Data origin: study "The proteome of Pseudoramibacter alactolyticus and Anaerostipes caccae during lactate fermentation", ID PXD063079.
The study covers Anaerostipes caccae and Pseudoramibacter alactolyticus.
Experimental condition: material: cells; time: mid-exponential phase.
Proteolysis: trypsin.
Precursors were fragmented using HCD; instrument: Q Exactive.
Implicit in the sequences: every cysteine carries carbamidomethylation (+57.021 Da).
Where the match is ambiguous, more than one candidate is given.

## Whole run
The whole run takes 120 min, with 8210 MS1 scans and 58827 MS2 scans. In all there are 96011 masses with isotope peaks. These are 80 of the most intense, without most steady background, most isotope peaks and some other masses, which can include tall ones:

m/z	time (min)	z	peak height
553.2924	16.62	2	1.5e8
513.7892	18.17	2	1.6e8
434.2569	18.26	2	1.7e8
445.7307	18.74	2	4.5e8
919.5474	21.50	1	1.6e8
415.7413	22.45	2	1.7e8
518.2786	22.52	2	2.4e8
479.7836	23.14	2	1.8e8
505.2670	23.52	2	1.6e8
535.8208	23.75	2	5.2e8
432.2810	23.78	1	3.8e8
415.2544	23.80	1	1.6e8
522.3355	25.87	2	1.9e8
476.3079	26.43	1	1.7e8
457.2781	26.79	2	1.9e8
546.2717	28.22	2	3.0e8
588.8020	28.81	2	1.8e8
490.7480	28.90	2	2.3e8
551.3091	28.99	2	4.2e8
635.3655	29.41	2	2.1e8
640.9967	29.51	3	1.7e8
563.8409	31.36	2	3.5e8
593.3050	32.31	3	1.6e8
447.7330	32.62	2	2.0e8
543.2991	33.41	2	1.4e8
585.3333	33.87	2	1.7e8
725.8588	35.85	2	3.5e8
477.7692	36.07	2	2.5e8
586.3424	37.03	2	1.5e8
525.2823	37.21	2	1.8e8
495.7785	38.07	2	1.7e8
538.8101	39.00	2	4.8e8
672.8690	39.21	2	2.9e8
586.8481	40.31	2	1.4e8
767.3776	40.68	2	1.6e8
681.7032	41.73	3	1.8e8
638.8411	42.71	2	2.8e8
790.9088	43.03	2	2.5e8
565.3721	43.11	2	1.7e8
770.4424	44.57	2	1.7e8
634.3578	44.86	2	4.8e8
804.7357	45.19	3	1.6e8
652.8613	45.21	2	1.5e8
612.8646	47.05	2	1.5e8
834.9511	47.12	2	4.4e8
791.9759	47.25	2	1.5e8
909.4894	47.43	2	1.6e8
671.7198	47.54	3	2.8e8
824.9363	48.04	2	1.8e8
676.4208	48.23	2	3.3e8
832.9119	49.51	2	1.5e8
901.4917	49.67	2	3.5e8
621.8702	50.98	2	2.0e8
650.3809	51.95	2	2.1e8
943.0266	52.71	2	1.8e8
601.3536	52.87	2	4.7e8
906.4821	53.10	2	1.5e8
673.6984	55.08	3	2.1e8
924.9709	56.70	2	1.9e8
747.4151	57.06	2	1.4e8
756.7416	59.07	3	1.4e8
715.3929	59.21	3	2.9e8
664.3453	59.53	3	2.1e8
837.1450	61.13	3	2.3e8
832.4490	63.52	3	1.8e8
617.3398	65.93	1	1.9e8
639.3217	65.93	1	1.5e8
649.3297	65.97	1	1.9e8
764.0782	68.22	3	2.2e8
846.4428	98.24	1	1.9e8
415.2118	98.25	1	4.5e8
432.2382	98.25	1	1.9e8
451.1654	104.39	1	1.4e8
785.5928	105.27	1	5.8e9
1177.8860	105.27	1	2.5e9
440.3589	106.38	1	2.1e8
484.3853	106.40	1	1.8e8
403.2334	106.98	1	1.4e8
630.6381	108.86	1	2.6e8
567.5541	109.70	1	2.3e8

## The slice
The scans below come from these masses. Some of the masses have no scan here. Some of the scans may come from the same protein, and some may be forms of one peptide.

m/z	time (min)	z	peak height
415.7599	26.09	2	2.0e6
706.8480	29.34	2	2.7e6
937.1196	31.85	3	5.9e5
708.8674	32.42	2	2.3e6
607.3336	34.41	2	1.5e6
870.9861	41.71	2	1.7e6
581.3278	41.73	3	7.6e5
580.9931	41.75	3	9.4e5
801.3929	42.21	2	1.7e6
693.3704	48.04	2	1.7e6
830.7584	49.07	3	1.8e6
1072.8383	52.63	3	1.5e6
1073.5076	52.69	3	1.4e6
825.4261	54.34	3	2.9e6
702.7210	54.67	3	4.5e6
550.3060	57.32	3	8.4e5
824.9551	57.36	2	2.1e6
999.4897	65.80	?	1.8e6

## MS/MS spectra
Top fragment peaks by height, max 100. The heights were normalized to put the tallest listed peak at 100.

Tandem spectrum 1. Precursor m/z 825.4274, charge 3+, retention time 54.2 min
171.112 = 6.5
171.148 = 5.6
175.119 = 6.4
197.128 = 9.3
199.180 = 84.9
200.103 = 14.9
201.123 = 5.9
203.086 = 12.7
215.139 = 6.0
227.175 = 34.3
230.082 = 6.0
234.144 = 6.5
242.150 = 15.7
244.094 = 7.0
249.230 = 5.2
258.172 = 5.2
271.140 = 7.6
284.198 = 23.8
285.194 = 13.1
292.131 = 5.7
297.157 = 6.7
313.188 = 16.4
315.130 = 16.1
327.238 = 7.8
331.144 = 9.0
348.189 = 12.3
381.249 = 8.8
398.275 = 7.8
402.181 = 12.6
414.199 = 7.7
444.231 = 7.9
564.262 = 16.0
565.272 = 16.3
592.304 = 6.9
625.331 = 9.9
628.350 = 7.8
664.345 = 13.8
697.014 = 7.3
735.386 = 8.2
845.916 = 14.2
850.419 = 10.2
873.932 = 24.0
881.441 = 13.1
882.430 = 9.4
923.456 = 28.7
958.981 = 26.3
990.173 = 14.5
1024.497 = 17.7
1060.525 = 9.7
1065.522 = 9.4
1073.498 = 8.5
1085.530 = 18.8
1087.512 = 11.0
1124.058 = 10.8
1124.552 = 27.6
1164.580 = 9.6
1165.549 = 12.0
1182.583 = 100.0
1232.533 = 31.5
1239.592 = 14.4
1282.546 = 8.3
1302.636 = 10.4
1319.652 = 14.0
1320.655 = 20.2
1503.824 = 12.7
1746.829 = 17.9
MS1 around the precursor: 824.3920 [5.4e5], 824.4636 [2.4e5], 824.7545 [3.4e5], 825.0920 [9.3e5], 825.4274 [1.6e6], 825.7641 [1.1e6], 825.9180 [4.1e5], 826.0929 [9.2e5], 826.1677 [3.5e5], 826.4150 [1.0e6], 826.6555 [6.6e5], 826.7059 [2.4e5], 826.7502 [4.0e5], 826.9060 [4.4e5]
Annotated peaks:
ion	m/z
y2 +SK	234.144
y3 +N	348.189
y5 +SE	564.262
y8 +GFL	881.441
y10 +GF	1085.530
y11 +P	1182.583
y12 +H	1319.652
y17	1746.829
y17++	873.932
y18++ +V	923.456
y19++ +A	958.981
y20++ +M	1024.497
y23++ +GAA	1124.058
b2 +II	227.175
b3 +G	284.198
b7	628.350
y11-H2O	1164.580
y11-NH3	1165.549
y12-NH3	1302.636
a2	199.180
int. IG	171.112
int. GAA	200.103
int. LS	201.123
int. AM	203.086
int. IGA	242.150
int. EN	244.094
int. IGAA	313.188
int. GADA	315.130
int. GAAM	331.144
y23++ isotope	1124.552
y12 isotope	1320.655
Rank 1: IIGAAMAVGADAIHPGFGFLSENSK selected as M+1 - high, 99%

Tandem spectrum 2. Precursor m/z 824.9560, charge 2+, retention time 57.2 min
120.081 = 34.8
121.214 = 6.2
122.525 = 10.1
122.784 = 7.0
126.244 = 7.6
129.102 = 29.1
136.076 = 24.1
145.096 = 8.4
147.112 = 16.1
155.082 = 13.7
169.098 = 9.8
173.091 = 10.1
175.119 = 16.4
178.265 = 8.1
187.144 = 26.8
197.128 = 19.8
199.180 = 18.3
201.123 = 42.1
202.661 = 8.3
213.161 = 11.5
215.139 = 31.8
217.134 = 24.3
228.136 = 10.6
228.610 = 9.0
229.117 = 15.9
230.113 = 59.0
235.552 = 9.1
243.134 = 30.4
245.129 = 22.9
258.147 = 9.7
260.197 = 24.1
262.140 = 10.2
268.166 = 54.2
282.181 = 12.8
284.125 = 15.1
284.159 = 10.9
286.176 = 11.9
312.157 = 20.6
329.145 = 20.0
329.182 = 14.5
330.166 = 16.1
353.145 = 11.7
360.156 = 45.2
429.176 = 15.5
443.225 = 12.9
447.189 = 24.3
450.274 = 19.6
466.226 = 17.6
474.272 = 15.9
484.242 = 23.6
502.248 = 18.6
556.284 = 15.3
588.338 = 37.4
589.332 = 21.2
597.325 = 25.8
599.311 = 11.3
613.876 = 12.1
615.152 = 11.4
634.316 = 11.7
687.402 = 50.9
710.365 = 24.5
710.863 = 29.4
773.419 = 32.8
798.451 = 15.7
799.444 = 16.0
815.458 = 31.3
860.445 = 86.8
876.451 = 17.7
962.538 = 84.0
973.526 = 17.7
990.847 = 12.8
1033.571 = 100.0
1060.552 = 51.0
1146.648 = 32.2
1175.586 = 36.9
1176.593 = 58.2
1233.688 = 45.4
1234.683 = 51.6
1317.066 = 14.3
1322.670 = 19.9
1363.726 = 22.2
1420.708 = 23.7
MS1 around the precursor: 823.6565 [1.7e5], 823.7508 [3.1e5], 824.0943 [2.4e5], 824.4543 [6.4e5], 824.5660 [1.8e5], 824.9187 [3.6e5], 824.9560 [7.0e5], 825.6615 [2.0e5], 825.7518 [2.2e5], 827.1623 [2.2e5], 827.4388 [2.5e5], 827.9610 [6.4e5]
Annotated peaks:
ion	m/z
y1 +K	147.112
y2 +L	260.197
y5 +NDV	588.338
y6 +V	687.402
y7 +Q	815.458
y8 +F	962.538
y9 +A	1033.571
y10 +I	1146.648
y11 +S	1233.688
b2 +AT	173.091
b3 +L	286.176
b5 +ES	502.248
b10	1060.552
y1-H2O	129.102
b2-H2O	155.082
b3-H2O	268.166
b5-H2O	484.242
b6-H2O	597.325
a2	145.096
int. LES-H2O	312.157
int. VND	329.145
int. LES	330.166
immonium F	120.081
y11 isotope	1234.683
Rank 1: ATLESIAFQVNDVLK selected as M+1 - high, 99%

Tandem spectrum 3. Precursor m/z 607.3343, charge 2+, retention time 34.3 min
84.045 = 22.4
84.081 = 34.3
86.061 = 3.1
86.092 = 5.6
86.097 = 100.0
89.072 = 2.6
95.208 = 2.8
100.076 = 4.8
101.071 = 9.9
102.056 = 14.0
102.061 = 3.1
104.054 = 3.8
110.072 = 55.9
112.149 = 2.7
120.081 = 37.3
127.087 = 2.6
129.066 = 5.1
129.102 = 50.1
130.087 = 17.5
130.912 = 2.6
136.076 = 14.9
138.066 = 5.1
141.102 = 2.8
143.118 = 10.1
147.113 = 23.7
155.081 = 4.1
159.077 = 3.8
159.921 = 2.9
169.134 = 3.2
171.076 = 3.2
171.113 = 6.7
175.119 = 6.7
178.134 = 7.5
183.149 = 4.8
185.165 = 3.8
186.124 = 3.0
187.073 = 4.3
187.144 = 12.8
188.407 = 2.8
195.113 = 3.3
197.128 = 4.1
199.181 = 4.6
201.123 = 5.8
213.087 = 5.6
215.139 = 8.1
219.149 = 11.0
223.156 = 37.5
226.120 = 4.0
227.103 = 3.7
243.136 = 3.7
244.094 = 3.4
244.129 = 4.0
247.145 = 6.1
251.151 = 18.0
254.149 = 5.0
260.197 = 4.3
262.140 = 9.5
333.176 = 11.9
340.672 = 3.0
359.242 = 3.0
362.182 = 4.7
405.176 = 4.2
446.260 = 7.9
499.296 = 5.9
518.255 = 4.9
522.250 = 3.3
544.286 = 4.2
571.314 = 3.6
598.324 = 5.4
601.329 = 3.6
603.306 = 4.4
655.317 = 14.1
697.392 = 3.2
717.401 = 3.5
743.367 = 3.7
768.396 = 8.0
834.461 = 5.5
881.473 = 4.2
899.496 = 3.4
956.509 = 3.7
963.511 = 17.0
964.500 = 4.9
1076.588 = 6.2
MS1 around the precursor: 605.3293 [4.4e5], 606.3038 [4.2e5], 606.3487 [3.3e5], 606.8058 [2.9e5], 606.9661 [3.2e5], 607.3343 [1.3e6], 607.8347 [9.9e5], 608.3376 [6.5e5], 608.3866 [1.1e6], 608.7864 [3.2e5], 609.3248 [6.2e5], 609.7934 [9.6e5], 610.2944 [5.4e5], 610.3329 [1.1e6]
Annotated peaks:
ion	m/z
y1 +K	147.113
y2 +D	262.140
y3 +A	333.176
y4 +L	446.260
y7 +FQI	834.461
y8 +E	963.511
y9 +I	1076.588
b2 +HI	251.151
b5 +EFQ	655.317
b6 +I	768.396
b7 +L	881.473
y1-H2O	129.102
y1-NH3	130.087
y2-H2O	244.129
b3-H2O	362.182
a2	223.156
parent-H2O++	598.324
int. EFQ	405.176
int. IEFQ	518.255
immonium E-H2O	84.045
immonium K-NH3	84.081
immonium L/I	86.097
immonium Q	101.071
immonium E	102.056
immonium H	110.072
immonium F	120.081
Rank 1: HIEFQILADK - high, 99%

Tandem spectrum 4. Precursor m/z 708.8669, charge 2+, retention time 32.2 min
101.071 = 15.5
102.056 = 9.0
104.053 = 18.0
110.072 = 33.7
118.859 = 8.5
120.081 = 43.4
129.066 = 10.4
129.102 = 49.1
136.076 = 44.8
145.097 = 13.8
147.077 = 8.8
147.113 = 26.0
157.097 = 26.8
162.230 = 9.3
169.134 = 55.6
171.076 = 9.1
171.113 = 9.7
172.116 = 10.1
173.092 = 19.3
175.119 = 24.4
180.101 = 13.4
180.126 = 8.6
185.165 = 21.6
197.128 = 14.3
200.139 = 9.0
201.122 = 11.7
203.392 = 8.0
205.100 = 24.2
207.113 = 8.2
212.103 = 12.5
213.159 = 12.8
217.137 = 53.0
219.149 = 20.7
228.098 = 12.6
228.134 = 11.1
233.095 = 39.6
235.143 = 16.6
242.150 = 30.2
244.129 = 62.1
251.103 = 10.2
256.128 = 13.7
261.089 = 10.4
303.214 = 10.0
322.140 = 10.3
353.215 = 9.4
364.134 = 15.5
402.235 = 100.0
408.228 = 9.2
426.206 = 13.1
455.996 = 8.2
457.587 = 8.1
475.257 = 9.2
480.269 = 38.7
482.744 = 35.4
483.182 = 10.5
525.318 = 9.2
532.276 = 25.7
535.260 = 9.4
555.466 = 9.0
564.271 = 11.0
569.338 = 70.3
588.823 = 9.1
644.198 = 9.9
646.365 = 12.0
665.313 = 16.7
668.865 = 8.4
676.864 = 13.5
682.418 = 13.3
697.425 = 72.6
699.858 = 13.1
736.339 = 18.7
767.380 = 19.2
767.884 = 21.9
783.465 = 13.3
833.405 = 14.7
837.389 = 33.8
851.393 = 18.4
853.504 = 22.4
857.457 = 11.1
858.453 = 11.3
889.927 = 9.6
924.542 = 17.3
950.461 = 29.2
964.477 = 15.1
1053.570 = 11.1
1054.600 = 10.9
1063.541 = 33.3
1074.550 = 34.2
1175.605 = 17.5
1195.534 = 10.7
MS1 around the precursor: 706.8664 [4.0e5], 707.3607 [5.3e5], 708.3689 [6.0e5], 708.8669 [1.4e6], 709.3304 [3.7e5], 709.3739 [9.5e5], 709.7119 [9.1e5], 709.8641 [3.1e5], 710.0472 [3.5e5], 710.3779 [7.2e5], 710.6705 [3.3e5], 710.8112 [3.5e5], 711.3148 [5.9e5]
Annotated peaks:
ion	m/z
y1 +K	147.113
y4 +PGT	402.235
y7 +PVV	697.425
y9 +GV	853.504
y10 +A	924.542
b2 +TM	233.095
b3 +M	364.134
y1-H2O	129.102
a2	205.100
parent-H2O++	699.858
immonium E	102.056
immonium M	104.053
Rank 1: TMMEAGVPVVPGTK - high, 99%

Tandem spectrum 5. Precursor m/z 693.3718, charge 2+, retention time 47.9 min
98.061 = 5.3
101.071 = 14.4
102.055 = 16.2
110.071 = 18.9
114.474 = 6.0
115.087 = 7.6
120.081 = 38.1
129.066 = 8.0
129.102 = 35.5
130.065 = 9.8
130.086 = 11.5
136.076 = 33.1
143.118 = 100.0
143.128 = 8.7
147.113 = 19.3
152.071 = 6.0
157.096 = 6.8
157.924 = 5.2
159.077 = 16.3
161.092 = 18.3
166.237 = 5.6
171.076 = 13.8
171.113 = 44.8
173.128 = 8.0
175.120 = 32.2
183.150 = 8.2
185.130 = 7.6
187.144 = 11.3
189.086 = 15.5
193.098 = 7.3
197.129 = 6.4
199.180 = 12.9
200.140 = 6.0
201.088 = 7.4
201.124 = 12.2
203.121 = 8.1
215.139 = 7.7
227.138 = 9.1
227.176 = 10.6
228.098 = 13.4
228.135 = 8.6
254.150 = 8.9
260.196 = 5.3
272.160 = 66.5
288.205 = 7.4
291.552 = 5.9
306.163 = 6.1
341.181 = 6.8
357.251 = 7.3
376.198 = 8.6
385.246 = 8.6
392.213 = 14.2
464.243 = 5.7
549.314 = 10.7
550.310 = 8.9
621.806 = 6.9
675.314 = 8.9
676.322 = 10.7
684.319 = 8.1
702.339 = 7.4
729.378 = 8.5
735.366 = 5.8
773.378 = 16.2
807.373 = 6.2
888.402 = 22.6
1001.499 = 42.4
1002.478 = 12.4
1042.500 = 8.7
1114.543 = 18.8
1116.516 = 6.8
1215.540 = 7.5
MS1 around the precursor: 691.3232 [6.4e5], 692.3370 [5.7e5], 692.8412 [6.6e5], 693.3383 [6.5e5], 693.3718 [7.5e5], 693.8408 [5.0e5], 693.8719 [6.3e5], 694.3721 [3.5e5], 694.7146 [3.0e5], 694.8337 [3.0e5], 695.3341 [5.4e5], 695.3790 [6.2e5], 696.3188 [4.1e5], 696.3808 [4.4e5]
Annotated peaks:
ion	m/z
y1 +K	147.113
y4 +SGT	392.213
y6 +YF	702.339
y7 +A	773.378
y8 +D	888.402
y9 +I	1001.499
b2 +TG	159.077
b3 +L	272.160
b4 +I	385.246
y1-H2O	129.102
y1-NH3	130.086
b3-H2O	254.150
a4	357.251
immonium F	120.081
immonium Y	136.076
Rank 1: TGLIIDAYFSGTK - high, 99%

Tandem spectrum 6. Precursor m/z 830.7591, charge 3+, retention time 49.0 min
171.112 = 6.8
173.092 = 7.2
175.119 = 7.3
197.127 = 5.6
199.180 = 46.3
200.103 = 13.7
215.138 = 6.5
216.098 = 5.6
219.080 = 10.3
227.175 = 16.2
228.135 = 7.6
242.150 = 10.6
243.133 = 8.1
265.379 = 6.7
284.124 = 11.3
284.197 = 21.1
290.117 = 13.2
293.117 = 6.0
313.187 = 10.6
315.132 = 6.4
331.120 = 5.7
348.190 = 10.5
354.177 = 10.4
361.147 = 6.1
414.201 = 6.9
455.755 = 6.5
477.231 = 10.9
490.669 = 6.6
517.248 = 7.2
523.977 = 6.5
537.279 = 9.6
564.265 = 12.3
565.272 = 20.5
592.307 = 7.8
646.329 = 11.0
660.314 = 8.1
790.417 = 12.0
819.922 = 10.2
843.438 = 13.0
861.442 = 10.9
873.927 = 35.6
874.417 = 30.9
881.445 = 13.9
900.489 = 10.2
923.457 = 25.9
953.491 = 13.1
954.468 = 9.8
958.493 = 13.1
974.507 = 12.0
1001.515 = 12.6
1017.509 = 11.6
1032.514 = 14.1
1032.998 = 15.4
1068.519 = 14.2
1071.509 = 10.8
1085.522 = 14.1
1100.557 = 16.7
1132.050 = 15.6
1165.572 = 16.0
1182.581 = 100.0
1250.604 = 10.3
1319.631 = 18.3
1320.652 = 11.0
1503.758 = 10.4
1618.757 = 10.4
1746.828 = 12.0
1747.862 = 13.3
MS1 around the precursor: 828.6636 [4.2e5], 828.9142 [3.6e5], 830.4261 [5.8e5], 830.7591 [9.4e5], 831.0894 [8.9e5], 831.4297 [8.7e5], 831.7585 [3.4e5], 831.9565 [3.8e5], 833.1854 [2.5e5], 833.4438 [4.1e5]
Annotated peaks:
ion	m/z
y3 +NSK	348.190
y4 +E	477.231
y5 +S	564.265
y8 +GFL	881.445
y10 +GF	1085.522
y11 +P	1182.581
y12 +H	1319.631
y12++	660.314
y14 +AI	1503.758
y15 +D	1618.757
y17 +GA	1746.828
y17++	873.927
y18++ +V	923.457
y20++ +M(ox)A	1032.514
y23++ +GAA	1132.050
b2 +II	227.175
b3 +G	284.197
y10-NH3	1068.519
y11-NH3	1165.572
a2	199.180
int. IG	171.112
int. GAA	200.103
int. AM(ox)	219.080
int. AVG	228.135
int. IGA	242.150
int. AAM(ox)	290.117
int. IGAA	313.187
int. GADA	315.132
y5 isotope	565.272
Rank 1: IIGAAM(ox)AVGADAIHPGFGFLSENSK selected as M+1 - high, 99%

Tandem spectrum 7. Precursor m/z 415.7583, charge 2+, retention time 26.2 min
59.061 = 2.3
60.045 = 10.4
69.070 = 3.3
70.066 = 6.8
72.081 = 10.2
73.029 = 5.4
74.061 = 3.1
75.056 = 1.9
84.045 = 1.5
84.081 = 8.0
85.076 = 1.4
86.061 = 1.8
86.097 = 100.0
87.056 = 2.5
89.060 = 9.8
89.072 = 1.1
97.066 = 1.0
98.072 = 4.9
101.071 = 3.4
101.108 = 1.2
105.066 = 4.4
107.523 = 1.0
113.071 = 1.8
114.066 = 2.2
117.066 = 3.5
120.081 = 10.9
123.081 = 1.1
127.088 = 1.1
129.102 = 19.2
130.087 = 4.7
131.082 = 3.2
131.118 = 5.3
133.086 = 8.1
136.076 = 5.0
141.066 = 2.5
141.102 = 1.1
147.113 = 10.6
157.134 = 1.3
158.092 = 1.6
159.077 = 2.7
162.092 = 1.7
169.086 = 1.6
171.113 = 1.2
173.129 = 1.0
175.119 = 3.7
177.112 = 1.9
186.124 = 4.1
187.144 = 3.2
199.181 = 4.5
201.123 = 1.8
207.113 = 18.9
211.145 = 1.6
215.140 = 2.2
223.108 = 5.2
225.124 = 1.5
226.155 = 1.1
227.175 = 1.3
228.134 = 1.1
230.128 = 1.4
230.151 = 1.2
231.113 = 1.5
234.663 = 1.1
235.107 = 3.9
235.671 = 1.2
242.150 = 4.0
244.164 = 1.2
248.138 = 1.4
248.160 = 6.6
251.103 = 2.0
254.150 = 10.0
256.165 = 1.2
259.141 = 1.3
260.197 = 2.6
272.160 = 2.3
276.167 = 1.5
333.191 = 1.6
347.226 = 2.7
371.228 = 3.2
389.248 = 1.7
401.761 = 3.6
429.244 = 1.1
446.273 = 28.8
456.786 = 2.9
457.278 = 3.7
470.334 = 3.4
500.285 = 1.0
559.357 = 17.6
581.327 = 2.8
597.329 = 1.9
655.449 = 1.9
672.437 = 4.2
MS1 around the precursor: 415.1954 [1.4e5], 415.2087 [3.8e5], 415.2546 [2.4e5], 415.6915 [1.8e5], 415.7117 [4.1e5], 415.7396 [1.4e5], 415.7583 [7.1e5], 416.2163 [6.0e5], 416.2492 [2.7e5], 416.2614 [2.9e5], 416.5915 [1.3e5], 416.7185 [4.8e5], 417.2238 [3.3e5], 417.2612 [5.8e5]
Annotated peaks:
ion	m/z
y1 +R	175.119
y2 +T	276.167
y3 +I	389.248
y4 +G	446.273
y5 +L	559.357
y6 +I	672.437
b2 +GT	159.077
b3 +I	272.160
y1-NH3	158.092
y2-NH3	259.141
y4-NH3	429.244
b2-H2O	141.066
b3-H2O	254.150
a2	131.082
a3	244.164
int. LG	171.113
int. TI-CO	187.144
int. IL-CO	199.181
int. TI	215.140
int. IL	227.175
immonium T	74.061
immonium L/I	86.097
Rank 1: GTILGITR - high, 99%

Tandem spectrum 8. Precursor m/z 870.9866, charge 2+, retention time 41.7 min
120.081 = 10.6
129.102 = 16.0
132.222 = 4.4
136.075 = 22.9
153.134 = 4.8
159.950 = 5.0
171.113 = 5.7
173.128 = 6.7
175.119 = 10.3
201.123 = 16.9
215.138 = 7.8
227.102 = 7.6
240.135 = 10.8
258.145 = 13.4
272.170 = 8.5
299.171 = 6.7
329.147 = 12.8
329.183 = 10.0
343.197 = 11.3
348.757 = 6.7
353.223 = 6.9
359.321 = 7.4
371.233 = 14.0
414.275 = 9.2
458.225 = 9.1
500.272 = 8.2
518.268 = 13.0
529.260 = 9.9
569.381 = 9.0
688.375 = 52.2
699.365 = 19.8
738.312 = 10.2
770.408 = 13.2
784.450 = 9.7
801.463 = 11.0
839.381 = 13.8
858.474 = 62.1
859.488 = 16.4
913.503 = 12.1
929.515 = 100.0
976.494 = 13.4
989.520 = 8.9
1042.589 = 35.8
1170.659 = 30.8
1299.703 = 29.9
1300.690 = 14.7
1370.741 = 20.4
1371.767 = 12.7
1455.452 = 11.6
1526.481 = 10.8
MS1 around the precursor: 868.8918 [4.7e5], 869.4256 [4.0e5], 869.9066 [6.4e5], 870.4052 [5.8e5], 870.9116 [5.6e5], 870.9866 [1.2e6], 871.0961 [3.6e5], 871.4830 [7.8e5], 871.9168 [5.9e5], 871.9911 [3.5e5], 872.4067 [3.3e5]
Annotated peaks:
ion	m/z
y1 +R	175.119
y4 +TNQ	518.268
y6 +GI	688.375
y7 +I	801.463
y8 +G	858.474
y9 +A	929.515
y10 +I	1042.589
y11 +Q	1170.659
y12 +E	1299.703
y13 +A	1370.741
b2 +IG	171.113
b4 +VT	371.233
b7 +AEQ	699.365
b4-H2O	353.223
int. VT-CO	173.128
int. VT	201.123
int. IT	215.138
int. GVT-H2O	240.135
int. GVT	258.145
int. AGIG	299.171
int. AEQ	329.147
int. ITN	329.183
Rank 1: IGVTAEQIAGIGITNQR - high, 99%

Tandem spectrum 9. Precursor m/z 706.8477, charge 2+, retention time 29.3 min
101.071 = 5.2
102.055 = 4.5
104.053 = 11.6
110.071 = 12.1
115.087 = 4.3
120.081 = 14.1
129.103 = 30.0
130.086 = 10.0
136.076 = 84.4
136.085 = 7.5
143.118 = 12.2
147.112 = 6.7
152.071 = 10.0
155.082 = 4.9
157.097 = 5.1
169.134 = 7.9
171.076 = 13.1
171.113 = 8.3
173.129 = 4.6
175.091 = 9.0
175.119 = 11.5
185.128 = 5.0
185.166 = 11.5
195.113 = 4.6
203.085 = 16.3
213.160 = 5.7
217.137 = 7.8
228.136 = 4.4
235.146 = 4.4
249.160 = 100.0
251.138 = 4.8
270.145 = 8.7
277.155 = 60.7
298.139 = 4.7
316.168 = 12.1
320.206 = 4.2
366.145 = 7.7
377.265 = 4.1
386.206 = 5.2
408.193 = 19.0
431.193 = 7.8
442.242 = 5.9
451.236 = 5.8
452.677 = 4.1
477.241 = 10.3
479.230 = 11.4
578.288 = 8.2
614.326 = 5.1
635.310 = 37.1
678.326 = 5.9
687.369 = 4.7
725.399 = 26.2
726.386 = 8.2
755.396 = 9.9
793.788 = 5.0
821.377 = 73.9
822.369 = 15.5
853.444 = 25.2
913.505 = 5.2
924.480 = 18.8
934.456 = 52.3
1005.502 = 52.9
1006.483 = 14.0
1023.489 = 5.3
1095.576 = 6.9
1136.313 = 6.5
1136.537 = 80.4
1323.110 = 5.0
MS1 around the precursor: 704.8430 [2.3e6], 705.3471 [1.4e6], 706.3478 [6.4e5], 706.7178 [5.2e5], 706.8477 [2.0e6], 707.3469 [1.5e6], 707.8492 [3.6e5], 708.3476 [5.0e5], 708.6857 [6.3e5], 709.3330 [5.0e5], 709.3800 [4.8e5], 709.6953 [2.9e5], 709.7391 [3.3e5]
Annotated peaks:
ion	m/z
y1 +R	175.119
y4 +TSN	477.241
y5 +T	578.288
y6 +G	635.310
y8 +DA	821.377
y9 +L	934.456
y10 +A	1005.502
y11 +M	1136.537
b2 +YI	277.155
b3 +M	408.193
b4 +A	479.230
a2	249.160
a4	451.236
int. MA-CO	175.091
int. AL	185.128
int. MA	203.085
int. IMA	316.168
int. MALD	431.193
immonium M	104.053
immonium Y	136.076
Rank 1: YIMALDAGTTSNR - high, 99%

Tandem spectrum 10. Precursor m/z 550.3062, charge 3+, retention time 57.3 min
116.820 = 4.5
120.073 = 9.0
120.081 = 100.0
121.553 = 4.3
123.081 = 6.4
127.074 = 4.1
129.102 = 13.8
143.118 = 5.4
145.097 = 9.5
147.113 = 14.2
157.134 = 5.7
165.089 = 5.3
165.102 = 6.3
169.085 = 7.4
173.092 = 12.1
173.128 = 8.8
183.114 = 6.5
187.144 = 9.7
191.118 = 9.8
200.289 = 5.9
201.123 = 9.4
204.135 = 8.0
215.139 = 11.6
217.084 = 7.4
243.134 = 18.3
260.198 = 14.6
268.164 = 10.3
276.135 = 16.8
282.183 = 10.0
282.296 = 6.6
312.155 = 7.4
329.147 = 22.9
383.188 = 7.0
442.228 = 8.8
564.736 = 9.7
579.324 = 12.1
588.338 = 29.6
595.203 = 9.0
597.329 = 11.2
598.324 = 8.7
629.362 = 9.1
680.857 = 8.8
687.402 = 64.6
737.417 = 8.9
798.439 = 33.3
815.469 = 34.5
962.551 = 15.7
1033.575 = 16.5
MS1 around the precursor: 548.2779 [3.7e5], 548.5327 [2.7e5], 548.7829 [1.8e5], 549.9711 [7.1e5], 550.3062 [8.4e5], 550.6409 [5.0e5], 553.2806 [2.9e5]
Annotated peaks:
ion	m/z
y1 +K	147.113
y2 +L	260.198
y5 +NDV	588.338
y6 +V	687.402
y7 +Q	815.469
y9 +AF	1033.575
b2 +AT	173.092
y1-H2O	129.102
y7-NH3	798.439
b3-H2O	268.164
b6-H2O	597.329
a2	145.097
int. SI-CO	173.128
int. SI-H2O	183.114
int. TL-CO	187.144
int. SI	201.123
int. TL	215.139
int. ES	217.084
int. LE	243.134
int. FQ	276.135
int. VND	329.147
immonium F	120.081
Rank 1: ATLESIAFQVNDVLK selected as M+1 - high, 99%

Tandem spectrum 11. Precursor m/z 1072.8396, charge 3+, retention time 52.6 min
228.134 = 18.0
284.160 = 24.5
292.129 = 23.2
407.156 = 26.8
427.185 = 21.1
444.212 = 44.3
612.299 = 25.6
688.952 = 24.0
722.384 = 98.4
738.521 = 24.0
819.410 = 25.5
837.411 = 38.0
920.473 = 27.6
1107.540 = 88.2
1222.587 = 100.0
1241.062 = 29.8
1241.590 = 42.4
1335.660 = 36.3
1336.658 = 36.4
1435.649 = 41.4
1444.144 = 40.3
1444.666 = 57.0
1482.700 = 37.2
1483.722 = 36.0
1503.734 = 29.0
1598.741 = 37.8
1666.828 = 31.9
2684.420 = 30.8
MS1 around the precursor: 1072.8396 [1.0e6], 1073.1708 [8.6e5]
Annotated peaks:
ion	m/z
y6	722.384
y7 +D	837.411
y10 +GNV	1107.540
y11 +D	1222.587
y12 +I	1335.660
y13 +F	1482.700
y24++	1444.144
b4	444.212
y7-H2O	819.410
y24-NH3++	1435.649
b4-NH3	427.185
int. NI	228.134
int. YQ	292.129
int. DYQ	407.156
y12 isotope	1336.658
Rank 1: TNIDYQYDIINHQDFIDGNVDTGFIER selected as M+1 - low, 45% or TNIDYQYDIIN(deam)HQDFIDGNVDTGFIER - very low, 35% or TNIDYQYDIINHQ(deam)DFIDGNVDTGFIER - very low, 5%
The 1 Da shift has two readings: isotope or deamidation.

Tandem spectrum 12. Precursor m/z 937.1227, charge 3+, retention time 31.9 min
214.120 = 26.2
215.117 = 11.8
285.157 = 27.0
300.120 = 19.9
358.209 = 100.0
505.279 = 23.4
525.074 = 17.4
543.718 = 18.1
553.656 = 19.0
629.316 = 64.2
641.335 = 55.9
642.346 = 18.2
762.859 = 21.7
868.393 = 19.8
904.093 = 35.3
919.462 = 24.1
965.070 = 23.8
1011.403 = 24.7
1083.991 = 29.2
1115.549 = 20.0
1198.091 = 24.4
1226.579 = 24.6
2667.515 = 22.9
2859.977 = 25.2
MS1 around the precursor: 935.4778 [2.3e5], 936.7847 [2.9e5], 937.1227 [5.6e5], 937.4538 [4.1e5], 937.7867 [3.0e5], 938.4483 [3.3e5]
Annotated peaks:
ion	m/z
y4	358.209
y5 +F	505.279
y6 +H	642.346
y22++	1198.091
b2 +VN	214.120
b3 +A	285.157
b9	1011.403
b16-H2O++	868.393
Rank 1: VNAEDTEHDFRPSPGTVTNVHFPGGK selected as M+1 - fairly high, 90%

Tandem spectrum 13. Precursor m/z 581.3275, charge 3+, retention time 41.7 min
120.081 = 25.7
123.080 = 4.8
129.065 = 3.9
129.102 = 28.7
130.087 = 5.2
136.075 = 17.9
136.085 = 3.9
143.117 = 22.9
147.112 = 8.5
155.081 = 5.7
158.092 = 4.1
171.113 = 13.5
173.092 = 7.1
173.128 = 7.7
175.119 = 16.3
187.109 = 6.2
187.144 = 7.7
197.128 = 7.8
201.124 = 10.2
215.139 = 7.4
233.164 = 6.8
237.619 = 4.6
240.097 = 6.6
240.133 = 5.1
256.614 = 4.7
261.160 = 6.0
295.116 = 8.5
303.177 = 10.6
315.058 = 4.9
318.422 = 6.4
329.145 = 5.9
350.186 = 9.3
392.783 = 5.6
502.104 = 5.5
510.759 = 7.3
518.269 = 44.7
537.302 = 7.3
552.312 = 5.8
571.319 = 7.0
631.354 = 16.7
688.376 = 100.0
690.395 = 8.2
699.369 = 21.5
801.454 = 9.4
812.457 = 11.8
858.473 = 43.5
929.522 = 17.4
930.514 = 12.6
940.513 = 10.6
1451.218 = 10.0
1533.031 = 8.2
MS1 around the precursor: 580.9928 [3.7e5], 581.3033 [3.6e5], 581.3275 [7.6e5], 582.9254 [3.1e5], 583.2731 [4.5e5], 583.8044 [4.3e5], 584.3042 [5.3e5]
Annotated peaks:
ion	m/z
y1 +R	175.119
y2 +Q	303.177
y4 +TN	518.269
y5 +I	631.354
y6 +G	688.376
y7 +I	801.454
y8 +G	858.473
y9 +A	929.522
b2 +IG	171.113
b6	571.319
b7 +Q	699.369
b8 +I	812.457
b10 +AG	940.513
y1-NH3	158.092
a2	143.117
int. AG	129.065
int. TA-H2O	155.081
int. TA	173.092
int. VT-CO	173.128
int. IT-CO	187.144
int. IT-H2O	197.128
int. VT	201.124
int. IT	215.139
int. AEQ	329.145
Rank 1: IGVTAEQIAGIGITNQR selected as M+1 - high, 99%

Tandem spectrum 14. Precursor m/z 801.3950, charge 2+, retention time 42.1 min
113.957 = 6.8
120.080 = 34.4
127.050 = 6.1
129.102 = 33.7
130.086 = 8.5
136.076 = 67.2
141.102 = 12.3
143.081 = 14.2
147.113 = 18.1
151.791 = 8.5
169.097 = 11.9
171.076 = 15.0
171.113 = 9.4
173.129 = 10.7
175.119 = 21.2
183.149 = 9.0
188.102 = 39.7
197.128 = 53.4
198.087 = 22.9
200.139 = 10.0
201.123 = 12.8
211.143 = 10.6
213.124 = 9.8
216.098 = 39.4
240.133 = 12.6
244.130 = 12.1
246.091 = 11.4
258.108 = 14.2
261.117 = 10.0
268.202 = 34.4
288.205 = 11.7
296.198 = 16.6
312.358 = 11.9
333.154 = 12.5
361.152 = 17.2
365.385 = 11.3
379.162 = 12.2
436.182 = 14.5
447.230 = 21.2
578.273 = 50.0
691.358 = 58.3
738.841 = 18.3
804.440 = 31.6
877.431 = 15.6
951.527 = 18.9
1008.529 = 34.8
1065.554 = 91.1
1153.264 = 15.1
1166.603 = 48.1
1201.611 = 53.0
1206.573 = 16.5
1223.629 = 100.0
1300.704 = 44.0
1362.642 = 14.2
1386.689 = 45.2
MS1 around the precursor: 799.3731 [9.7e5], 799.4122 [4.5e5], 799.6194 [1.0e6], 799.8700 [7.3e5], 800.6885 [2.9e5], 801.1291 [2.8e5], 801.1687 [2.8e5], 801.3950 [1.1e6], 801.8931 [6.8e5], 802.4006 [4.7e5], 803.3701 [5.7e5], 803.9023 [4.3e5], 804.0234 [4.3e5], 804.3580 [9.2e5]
Annotated peaks:
ion	m/z
y1 +R	175.119
y4 +NTG	447.230
y5 +M	578.273
y6 +L	691.358
y7 +L	804.440
y9 +GF	1008.529
y10 +G	1065.554
y11 +T	1166.603
y12 +G	1223.629
y13 +Y	1386.689
b2 +NT	216.098
b3 +Y	379.162
b4 +G	436.182
b2-H2O	198.087
b3-H2O	361.152
a2	188.102
int. MN	246.091
immonium F	120.080
immonium Y	136.076
Rank 1: NTYGTGGFLLMNTGR - high, 99%

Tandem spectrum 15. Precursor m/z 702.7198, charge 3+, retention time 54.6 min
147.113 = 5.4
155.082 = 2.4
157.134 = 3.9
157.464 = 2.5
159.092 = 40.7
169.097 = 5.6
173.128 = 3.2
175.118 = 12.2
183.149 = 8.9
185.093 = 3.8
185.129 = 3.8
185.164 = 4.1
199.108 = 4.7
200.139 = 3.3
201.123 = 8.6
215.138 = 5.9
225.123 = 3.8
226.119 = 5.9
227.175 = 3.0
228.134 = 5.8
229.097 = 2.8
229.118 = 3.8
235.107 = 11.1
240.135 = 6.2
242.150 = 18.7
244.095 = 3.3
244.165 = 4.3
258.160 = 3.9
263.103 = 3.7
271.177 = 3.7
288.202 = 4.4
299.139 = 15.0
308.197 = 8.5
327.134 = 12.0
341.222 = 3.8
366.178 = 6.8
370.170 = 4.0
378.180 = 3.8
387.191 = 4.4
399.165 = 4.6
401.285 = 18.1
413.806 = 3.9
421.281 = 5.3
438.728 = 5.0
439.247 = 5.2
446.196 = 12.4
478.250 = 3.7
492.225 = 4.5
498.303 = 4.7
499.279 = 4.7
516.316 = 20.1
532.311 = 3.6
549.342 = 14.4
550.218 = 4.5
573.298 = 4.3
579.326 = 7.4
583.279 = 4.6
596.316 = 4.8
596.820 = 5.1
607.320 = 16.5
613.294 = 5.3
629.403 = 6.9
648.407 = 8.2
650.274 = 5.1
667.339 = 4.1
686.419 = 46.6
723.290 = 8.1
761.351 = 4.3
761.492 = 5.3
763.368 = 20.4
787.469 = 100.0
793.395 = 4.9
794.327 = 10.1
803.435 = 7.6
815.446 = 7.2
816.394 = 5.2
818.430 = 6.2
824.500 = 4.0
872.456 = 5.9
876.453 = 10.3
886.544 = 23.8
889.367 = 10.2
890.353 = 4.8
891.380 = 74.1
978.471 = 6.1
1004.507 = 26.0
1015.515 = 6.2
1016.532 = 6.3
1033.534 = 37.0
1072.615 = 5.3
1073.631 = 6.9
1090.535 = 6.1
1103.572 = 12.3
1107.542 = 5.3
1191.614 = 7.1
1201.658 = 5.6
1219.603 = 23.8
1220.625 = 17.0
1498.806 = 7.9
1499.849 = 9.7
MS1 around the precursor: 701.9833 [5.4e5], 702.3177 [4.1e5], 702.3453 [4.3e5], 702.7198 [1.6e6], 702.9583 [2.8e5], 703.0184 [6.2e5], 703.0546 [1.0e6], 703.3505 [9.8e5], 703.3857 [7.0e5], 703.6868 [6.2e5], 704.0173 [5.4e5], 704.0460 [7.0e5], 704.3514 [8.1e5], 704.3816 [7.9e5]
Annotated peaks:
ion	m/z
y1 +R	175.118
y2 +I	288.202
y3 +L	401.285
y4 +D	516.316
y5 +I	629.403
y6 +G	686.419
y7 +T	787.469
y8 +V	886.544
y9 +W	1072.615
y10 +E	1201.658
y13 +PVT	1498.806
y14++ +H	818.430
b2 +IQ	242.150
b3 +V	341.222
b5 +EH	607.320
b7 +PV	803.435
b9 +TE	1033.534
b10 +W	1219.603
y2-NH3	271.177
y4-H2O	498.303
y4-NH3	499.279
b2-NH3	225.123
b9-H2O	1015.515
a5	579.326
a10	1191.614
int. VT-CO	173.128
int. QV-CO	200.139
int. VT	201.123
int. LI	227.175
int. QV	228.134
int. VE	229.118
int. VEH	366.178
int. PVTEW	613.294
immonium W	159.092
Rank 1: IQVEHPVTEWVTGIDLIR selected as M+1 - high, 99%

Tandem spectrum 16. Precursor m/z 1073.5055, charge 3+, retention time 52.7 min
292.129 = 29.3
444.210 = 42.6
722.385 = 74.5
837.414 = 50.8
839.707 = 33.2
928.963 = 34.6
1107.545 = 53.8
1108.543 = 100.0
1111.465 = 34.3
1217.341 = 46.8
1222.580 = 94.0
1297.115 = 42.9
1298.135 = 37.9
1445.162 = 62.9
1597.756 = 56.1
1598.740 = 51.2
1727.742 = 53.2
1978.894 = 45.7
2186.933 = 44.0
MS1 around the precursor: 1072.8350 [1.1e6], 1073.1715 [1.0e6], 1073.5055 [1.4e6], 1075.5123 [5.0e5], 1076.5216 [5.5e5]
Annotated peaks:
ion	m/z
y6	722.385
y7 +D	837.414
y10 +GNV	1107.545
y11 +D	1222.580
y14 +DFI	1597.756
b4	444.210
y10 isotope	1108.543
Rank 1: TNIDYQYDIINHQDFIDGNVDTGFIER selected as M+3 - low, 45% or TNIDYQYDIIN(deam)HQDFIDGNVDTGFIER selected as M+2 - very low, 10%
The 1 Da shift has two readings: isotope or deamidation.

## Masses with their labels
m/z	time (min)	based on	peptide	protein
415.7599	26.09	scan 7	GTILGITR	glpK
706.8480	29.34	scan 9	YIMALDAGTTSNR	glpK
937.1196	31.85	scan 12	VNAEDTEHDFRPSPGTVTNVHFPGGK selected as M+1	accC
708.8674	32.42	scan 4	TMMEAGVPVVPGTK	accC
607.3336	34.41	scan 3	HIEFQILADK	accC
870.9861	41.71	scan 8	IGVTAEQIAGIGITNQR	glpK
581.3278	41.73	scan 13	IGVTAEQIAGIGITNQR selected as M+1	glpK
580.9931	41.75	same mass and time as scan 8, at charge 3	IGVTAEQIAGIGITNQR	glpK
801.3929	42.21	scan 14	NTYGTGGFLLMNTGR	glpK
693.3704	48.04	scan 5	TGLIIDAYFSGTK	glpK
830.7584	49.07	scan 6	IIGAAM(ox)AVGADAIHPGFGFLSENSK selected as M+1	accC
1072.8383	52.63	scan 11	TNIDYQYDIINHQDFIDGNVDTGFIER selected as M+1 (uncertain)	accC
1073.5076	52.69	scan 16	TNIDYQYDIINHQDFIDGNVDTGFIER selected as M+3 (only a guess)	accC, if the peptide is right
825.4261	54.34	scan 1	IIGAAMAVGADAIHPGFGFLSENSK selected as M+1	accC
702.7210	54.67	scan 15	IQVEHPVTEWVTGIDLIR selected as M+1	accC
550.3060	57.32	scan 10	ATLESIAFQVNDVLK selected as M+1	glpK
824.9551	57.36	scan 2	ATLESIAFQVNDVLK selected as M+1	glpK
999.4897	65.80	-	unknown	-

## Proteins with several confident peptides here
- Scans 1, 3, 4, 6, 11, 12 and 15: 6 peptides of Biotin carboxylase (accC, B0MI45, Anaerostipes caccae). These scans cover residues 66-90, 122-135, 208-217, 293-310, 339-364 and 417-443 of its 460 residues. Scan 16 may belong here too.
- Scans 2, 5, 7, 8, 9, 10, 13 and 14: 6 peptides of Glycerol kinase (glpK, B0MEE8, Anaerostipes caccae). These scans cover residues 4-16, 66-82, 127-139, 261-275, 360-367 and 377-391 of its 498 residues.